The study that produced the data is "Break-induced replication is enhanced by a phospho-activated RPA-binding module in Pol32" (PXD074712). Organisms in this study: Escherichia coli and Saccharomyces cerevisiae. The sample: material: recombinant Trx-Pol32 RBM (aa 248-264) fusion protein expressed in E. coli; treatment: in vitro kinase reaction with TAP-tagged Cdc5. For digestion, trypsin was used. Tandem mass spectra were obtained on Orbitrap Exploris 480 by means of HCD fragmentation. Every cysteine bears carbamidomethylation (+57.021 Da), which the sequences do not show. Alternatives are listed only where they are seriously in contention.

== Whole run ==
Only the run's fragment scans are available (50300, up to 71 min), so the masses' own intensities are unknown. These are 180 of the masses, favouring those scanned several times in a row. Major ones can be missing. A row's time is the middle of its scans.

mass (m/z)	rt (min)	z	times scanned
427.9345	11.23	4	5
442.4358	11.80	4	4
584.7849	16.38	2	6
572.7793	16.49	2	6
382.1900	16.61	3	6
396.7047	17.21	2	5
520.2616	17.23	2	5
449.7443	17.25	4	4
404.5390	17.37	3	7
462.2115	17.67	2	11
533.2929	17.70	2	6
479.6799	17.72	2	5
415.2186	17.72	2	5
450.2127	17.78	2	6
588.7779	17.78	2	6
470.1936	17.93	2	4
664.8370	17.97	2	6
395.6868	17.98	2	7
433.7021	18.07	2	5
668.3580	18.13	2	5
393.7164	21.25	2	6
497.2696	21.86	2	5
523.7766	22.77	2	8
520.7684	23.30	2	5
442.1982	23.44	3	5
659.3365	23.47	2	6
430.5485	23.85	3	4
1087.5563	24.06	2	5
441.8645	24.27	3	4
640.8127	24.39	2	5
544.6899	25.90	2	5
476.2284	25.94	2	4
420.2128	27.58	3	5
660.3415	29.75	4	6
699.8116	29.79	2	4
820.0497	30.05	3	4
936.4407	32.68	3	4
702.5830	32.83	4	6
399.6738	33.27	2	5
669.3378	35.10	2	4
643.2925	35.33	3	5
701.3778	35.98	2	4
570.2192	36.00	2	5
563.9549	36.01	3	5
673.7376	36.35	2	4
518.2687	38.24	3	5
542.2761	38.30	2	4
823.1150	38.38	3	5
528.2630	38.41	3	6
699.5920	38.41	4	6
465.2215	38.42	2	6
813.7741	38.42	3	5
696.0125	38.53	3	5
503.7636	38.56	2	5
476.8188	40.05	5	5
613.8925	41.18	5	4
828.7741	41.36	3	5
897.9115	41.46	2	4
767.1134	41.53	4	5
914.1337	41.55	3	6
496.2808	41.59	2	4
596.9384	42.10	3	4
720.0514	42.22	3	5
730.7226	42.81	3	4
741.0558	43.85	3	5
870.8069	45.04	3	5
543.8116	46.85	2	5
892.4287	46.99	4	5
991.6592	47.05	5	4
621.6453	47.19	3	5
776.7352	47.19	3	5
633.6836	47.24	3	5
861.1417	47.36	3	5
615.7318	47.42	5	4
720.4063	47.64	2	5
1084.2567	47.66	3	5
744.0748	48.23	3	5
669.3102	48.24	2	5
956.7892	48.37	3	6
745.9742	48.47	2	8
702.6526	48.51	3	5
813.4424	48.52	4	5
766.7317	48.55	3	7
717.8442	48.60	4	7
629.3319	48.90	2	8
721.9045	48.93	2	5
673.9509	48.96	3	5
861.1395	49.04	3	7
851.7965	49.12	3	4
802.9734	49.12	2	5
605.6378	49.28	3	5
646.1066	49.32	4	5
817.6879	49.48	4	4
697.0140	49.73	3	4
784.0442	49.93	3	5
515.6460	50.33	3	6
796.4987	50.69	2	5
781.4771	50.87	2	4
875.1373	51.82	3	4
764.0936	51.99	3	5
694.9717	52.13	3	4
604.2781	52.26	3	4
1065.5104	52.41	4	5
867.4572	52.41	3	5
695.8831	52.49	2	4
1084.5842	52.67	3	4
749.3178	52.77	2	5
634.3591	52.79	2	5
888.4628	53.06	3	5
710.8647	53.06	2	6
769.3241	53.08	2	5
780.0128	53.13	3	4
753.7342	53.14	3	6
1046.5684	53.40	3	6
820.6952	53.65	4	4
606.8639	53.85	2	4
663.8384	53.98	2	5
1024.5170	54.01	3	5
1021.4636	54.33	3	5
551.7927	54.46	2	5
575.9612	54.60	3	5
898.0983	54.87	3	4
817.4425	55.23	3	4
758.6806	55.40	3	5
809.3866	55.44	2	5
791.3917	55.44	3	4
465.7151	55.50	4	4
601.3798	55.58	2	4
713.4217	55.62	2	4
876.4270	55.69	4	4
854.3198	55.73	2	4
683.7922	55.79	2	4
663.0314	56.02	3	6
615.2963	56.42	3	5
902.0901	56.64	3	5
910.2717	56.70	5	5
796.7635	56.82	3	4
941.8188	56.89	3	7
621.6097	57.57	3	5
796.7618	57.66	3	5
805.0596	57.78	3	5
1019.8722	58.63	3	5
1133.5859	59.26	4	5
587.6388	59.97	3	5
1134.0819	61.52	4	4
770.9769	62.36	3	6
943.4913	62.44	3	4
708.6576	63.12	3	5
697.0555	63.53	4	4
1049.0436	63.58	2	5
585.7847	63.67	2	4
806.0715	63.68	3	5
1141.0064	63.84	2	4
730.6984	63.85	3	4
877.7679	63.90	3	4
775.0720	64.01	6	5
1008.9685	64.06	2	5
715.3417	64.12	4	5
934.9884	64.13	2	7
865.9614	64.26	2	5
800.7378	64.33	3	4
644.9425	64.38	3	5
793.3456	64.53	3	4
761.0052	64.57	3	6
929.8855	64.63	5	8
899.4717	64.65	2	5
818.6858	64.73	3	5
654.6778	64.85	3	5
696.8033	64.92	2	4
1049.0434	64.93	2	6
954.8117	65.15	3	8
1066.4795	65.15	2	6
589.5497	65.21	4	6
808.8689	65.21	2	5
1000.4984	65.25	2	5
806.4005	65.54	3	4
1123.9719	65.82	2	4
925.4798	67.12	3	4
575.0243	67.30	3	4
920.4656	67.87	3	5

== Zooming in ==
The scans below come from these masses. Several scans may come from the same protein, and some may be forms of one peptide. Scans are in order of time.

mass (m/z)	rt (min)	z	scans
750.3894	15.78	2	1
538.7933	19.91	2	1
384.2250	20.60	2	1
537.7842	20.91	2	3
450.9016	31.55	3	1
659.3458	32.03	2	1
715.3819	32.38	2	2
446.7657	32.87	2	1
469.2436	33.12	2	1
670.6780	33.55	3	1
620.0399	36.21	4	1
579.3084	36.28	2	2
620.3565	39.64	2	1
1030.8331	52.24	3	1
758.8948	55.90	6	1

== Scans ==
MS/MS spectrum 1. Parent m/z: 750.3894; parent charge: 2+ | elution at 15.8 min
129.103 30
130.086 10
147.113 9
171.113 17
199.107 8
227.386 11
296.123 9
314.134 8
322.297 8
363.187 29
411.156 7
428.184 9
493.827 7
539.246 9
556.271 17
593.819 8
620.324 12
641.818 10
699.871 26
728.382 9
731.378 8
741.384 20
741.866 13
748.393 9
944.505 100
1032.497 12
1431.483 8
Peptide: TPDNKPVQGSISEK
Estimated confidence: 0.99
Annotation:
- 944.505: y9
- 129.103: y1-H2O
- 363.187: y3
- 699.871: y13++
- 741.384: prec-H2O++
- 171.113: a2
- 556.271: b5
- 620.324: y6
- 130.086: y1-NH3
- 147.113: y1
- 539.246: b5-NH3
- 296.123: b3-H2O
- 593.819: y11++
- 314.134: b3
- 199.107: b2
- 411.156: b4-NH3

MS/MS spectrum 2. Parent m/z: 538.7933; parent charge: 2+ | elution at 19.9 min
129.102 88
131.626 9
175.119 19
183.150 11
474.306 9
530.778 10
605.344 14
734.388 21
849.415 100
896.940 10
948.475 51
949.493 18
Peptide: KVDEMVTVR
Estimated confidence: 0.99
Annotation:
- 849.415: y7
- 948.475: y8
- 734.388: y6
- 175.119: y1
- 605.344: y5
- 474.306: y4

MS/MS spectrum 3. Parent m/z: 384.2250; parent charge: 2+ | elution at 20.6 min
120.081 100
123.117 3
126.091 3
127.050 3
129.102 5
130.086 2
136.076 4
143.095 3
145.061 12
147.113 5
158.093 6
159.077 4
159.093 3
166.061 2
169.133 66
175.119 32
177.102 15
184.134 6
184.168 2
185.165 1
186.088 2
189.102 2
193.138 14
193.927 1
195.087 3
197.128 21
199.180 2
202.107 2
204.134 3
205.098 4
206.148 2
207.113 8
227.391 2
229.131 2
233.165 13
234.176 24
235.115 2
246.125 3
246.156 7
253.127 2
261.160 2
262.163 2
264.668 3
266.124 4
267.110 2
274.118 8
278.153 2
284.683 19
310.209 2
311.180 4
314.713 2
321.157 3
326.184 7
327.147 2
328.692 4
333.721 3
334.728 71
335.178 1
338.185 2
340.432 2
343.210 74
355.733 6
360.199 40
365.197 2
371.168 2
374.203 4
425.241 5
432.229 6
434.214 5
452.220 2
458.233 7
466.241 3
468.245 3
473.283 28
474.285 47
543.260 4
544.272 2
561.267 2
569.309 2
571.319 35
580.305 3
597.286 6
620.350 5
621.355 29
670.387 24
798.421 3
Peptide: PVLDPAR
Estimated confidence: 0.99
Annotation:
- 343.210: y3
- 169.133: a2
- 571.319: y5
- 175.119: y1
- 670.387: y6
- 197.128: b2
- 246.156: y2
- 458.233: y4
- 326.184: y3-NH3
- 158.093: y1-NH3
- 425.241: b4
- 229.131: y2-NH3
- 310.209: b3

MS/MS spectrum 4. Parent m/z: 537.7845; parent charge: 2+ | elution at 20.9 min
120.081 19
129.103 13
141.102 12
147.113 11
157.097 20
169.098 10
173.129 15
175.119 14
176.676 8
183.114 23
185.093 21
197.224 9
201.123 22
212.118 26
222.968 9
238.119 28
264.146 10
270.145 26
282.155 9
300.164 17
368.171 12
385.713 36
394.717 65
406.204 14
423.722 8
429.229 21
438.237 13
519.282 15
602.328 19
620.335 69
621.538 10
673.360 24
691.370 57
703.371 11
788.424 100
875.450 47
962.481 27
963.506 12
Peptide: not identified

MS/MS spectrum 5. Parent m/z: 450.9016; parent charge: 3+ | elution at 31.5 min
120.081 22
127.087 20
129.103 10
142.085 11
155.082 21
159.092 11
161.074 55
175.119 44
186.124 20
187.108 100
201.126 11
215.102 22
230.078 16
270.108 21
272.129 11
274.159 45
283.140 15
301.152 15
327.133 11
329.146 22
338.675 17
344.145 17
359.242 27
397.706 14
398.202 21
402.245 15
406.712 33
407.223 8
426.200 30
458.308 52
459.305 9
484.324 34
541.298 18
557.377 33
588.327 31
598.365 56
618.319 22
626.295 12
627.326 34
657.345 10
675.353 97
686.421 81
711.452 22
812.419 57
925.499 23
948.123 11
Peptide: PGDGVIHSWLNR
Estimated confidence: 0.99
Annotation:
- 675.353: y5
- 812.419: y6
- 175.119: y1
- 627.326: y11++
- 406.712: y6++
- 588.327: y4
- 426.200: b5
- 925.499: y7
- 618.319: y11-H2O++
- 329.146: internal GDGV
- 270.108: b3
- 398.202: y6-NH3++
- 155.082: b2
- 127.087: a2
- 541.298: y9++
- 338.675: b7++
- 230.078: internal GDG
- 402.245: y3
- 397.706: y6-H2O++
- 327.133: b4
- 159.092: imm(W)
- 657.345: y5-H2O

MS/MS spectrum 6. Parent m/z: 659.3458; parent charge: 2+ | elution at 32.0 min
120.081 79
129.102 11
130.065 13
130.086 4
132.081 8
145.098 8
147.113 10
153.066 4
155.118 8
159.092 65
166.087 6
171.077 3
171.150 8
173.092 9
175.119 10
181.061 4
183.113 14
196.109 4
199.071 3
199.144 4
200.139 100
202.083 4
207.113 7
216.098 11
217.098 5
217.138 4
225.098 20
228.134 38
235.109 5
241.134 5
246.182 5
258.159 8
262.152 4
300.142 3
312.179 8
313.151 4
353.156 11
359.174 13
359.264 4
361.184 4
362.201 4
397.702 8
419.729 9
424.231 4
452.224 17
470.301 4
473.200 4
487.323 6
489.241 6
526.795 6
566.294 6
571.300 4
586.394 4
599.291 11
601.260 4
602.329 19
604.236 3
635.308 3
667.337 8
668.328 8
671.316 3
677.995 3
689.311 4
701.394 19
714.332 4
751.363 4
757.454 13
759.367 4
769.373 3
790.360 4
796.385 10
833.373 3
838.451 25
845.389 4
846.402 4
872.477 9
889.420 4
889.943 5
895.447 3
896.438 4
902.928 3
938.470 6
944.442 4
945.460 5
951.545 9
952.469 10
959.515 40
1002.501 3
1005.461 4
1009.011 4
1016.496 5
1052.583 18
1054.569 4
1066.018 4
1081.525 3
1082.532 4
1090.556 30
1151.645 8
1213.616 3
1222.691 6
Peptide: NLMSDGNVQIVK
Estimated confidence: 0.99
Annotation:
- 200.139: a2
- 959.515: y9
- 228.134: b2
- 1090.556: y10
- 602.329: y11++
- 757.454: y7
- 359.174: b3
- 129.102: y1-H2O
- 147.113: y1
- 872.477: y8
- 487.323: y4
- 246.182: y2
- 470.301: y4-NH3
- 359.264: y3
- 130.086: y1-NH3
- 586.394: y5

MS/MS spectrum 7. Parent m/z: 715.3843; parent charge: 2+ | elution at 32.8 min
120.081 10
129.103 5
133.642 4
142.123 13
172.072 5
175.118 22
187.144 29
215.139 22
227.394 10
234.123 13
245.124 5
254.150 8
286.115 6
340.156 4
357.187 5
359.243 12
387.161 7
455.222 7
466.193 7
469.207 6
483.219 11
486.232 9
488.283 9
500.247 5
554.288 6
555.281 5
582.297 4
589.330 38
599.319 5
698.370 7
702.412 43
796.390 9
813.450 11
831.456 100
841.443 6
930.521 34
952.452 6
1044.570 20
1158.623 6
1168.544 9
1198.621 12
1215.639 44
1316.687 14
Peptide: ITGNNVEITEALR
Estimated confidence: 0.99
Annotation:
- 831.456: y7
- 1215.639: y11
- 702.412: y6
- 589.330: y5
- 930.521: y8
- 187.144: a2
- 175.118: y1
- 215.139: b2
- 1044.570: y9
- 1316.687: y12
- 359.243: y3
- 1198.621: y11-NH3
- 813.450: y7-H2O
- 483.219: b5-NH3
- 488.283: y4
- 254.150: b3-H2O
- 387.161: internal TGNN
- 1158.623: y10
- 841.443: b8
- 286.115: internal GNN
- 599.319: b6
- 172.072: internal GN
- 500.247: b5
- 582.297: b6-NH3

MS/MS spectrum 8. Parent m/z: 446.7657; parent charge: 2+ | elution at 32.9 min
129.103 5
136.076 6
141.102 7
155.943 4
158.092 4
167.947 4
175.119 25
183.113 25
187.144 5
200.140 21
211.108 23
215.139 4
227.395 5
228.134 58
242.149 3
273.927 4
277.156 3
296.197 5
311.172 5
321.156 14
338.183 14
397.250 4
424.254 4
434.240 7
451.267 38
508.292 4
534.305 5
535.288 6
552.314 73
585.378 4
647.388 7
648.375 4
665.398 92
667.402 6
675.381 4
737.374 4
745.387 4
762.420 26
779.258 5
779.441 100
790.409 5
Peptide: INLTLYR
Estimated confidence: 0.99
Annotation:
- 779.441: y6
- 665.398: y5
- 552.314: y4
- 228.134: b2
- 451.267: y3
- 762.420: y6-NH3
- 175.119: y1
- 211.108: b2-NH3
- 200.140: a2
- 321.156: y2-NH3
- 338.183: y2
- 434.240: y3-NH3
- 647.388: y5-H2O
- 535.288: y4-NH3
- 136.076: imm(Y)
- 187.144: internal LT-CO
- 534.305: y4-H2O
- 158.092: y1-NH3
- 215.139: internal LT
- 648.375: y5-NH3
- 424.254: b4-H2O
- 277.156: internal LY

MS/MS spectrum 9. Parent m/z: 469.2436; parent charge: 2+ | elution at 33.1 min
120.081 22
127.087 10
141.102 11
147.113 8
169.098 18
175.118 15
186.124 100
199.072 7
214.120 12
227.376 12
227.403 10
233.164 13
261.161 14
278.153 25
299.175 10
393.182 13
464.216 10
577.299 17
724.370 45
Peptide: NVFLADMK
Estimated confidence: 0.99
Annotation:
- 186.124: a2
- 724.370: y6
- 278.153: y2
- 120.081: imm(F)
- 577.299: y5
- 261.161: internal FL
- 233.164: internal FL-CO
- 393.182: y3
- 214.120: b2
- 464.216: y4
- 147.113: y1

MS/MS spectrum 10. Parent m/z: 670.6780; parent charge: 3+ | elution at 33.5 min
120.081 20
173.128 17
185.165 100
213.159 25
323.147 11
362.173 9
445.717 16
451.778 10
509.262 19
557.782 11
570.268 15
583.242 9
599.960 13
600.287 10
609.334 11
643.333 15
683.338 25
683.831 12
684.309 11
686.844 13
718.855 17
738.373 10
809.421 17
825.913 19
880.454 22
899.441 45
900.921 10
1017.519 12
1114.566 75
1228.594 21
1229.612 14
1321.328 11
Peptide: VIFDVAHNPHAAEYLTGR
Estimated confidence: 0.99
Annotation:
- 185.165: a2
- 1114.566: y10
- 899.441: y16++
- 213.159: b2
- 683.338: y12++
- 880.454: y8
- 1228.594: y11
- 120.081: imm(F)
- 825.913: y15++
- 509.262: y9++
- 809.421: y7
- 718.855: y13++
- 599.960: y16+++
- 1017.519: y9
- 609.334: y5
- 557.782: y10++
- 323.147: internal AHN
- 738.373: y6
- 362.173: internal FDV

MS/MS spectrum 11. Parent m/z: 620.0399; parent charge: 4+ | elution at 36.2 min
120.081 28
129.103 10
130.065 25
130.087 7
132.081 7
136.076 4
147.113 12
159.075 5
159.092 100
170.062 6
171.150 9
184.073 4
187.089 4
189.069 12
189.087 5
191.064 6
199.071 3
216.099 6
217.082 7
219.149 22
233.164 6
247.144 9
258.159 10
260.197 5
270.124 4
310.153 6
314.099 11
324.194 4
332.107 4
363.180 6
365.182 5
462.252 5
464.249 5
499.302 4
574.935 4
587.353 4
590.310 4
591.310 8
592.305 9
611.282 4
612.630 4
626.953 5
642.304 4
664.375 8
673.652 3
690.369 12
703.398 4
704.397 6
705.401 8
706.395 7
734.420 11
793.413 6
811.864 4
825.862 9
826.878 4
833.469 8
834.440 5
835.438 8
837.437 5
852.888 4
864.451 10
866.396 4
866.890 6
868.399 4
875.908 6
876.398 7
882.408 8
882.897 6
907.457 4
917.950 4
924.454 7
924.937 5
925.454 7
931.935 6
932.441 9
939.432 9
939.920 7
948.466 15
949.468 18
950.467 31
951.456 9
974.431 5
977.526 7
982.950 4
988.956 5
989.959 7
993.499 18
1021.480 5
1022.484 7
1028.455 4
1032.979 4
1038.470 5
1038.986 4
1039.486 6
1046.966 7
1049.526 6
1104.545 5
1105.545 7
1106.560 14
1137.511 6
Peptide: unassigned

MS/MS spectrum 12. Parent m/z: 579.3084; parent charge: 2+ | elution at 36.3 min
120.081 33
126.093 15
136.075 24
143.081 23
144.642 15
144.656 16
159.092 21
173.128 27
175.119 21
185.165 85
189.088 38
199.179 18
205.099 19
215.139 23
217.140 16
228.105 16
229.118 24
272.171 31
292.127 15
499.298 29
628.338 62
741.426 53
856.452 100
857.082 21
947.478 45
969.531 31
Peptide: STLDLENLPR
Estimated confidence: 0.90
Annotation:
- 856.452: y7
- 628.338: y5
- 741.426: y6
- 189.088: b2
- 272.171: y2
- 969.531: y8
- 499.298: y4
- 229.118: internal LD
- 215.139: internal TL
- 175.119: y1

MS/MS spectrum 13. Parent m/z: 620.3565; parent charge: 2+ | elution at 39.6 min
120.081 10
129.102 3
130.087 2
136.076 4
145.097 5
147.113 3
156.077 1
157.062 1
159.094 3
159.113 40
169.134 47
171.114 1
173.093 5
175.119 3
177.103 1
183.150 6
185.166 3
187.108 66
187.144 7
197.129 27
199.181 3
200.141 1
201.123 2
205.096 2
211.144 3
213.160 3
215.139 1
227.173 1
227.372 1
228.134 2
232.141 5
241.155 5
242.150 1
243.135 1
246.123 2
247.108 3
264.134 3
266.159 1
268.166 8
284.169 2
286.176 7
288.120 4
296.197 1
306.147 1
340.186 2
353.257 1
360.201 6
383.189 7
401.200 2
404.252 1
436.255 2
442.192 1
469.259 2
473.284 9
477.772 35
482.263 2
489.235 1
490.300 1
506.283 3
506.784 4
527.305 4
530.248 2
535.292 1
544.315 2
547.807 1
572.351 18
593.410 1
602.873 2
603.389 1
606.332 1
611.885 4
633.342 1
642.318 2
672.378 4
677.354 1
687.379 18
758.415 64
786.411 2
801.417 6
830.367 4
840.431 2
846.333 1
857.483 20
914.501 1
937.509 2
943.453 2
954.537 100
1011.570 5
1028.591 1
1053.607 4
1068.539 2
Peptide: SVVPVADVLQGR
Estimated confidence: 0.99
Annotation:
- 954.537: y9
- 187.108: b2
- 758.415: y7
- 169.134: internal VP-CO
- 159.113: a2
- 477.772: y9++
- 197.129: internal VP
- 857.483: y8
- 572.351: y5
- 687.379: y6
- 473.284: y4
- 268.166: b3-H2O
- 286.176: b3
- 383.189: internal PVAD
- 360.201: y3
- 232.141: y2
- 1053.607: y10
- 527.305: y10++
- 175.119: y1
- 185.166: internal VL-CO
- 213.160: internal VL
- 482.263: internal PVADV
- 937.509: y9-NH3
- 469.259: y9-NH3++
- 171.114: internal VA
- 296.197: internal VVP
- 242.150: internal LQ

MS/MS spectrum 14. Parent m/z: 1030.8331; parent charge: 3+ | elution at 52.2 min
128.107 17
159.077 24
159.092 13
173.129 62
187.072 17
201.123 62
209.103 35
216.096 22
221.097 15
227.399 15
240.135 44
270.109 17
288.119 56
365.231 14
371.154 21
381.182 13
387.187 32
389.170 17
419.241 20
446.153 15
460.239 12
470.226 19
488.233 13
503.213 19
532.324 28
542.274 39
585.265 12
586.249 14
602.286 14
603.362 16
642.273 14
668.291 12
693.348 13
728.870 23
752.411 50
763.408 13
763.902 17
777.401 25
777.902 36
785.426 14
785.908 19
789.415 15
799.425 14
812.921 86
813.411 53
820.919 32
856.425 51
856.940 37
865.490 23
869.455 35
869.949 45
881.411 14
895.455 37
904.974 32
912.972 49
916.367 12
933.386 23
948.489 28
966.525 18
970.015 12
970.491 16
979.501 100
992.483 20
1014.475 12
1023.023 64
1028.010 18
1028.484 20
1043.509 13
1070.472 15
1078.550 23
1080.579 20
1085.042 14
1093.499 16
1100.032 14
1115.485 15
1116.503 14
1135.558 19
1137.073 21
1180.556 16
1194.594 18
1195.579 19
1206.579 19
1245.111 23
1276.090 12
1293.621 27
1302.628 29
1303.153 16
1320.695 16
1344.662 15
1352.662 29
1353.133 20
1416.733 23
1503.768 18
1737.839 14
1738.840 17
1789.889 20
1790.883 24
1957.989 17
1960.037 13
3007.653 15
Peptide: VTGETNTDDLSPAPDAWSRPDIPLHALAM
Estimated confidence: 0.99
Annotation:
- 979.501: y18++
- 1023.023: y19++
- 201.123: b2
- 173.129: a2
- 288.119: internal TGE
- 752.411: y7
- 240.135: b3-H2O
- 542.274: y5
- 895.455: y16++
- 387.187: b4
- 1352.662: y25++
- 532.324: internal PLHAL
- 1293.621: y24-NH3++
- 1790.883: y16 isotope
- 1245.111: y23++
- 865.490: y8
- 933.386: b9
- 1137.073: y21++
- 419.241: internal PLHA
- 1789.889: y16
- 470.226: b5-H2O
- 1194.594: y22++
- 1957.989: y18
- 270.109: internal TGE-H2O
- 603.362: internal PLHALA
- 1320.695: y12
- 970.491: y18-H2O++
- 446.153: internal NTDD
- 221.097: y2
- 1115.485: b11-H2O
- 789.415: y14++
- 602.286: b6
- 159.092: imm(W)
- 488.233: b5
- 916.367: b9-NH3
- 460.239: a5

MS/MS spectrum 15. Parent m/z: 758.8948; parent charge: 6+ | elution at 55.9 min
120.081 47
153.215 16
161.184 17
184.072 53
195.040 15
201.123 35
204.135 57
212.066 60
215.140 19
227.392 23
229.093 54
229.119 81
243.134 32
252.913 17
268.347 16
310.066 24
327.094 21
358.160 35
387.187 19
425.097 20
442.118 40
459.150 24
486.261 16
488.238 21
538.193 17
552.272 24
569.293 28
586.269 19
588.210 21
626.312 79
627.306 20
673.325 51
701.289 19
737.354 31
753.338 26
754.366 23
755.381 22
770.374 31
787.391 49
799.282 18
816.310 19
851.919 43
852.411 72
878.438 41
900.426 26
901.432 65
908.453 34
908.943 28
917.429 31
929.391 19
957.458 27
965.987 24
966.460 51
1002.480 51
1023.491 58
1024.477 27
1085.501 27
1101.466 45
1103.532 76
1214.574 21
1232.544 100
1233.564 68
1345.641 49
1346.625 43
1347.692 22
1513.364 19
Peptide: none found

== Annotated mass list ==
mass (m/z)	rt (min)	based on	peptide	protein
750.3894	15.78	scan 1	TPDNKPVQGSISEK	MMF1
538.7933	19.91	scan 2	KVDEMVTVR	folE
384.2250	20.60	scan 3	PVLDPAR	cysI
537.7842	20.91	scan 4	unlabelled	-
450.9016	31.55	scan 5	PGDGVIHSWLNR	acnB
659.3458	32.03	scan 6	NLMSDGNVQIVK	ydhQ
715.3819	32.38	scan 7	ITGNNVEITEALR	hpf
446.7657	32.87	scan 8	INLTLYR	prfA
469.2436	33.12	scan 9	NVFLADMK	MMF1
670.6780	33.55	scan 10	VIFDVAHNPHAAEYLTGR	folC
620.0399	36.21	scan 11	unlabelled	-
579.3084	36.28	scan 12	STLDLENLPR	asnS
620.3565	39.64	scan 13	SVVPVADVLQGR	asnS
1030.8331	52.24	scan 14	VTGETNTDDLSPAPDAWSRPDIPLHALAM	acnB
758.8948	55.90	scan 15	unlabelled	-

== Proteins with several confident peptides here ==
- Scans 1 and 9: 2 peptides of Protein MMF1, mitochondrial (MMF1, P40185, Saccharomyces cerevisiae). These scans cover residues 55-68 and 94-101 of its 145 residues.
- Scans 5 and 14: 2 peptides of Aconitate hydratase B (acnB, P36683). These scans cover residues 173-201 and 474-485 of its 865 residues.
- Scans 12 and 13: 2 peptides of Asparagine--tRNA ligase (asnS, P0A8M0). These scans cover residues 2-13 and 180-189 of its 466 residues.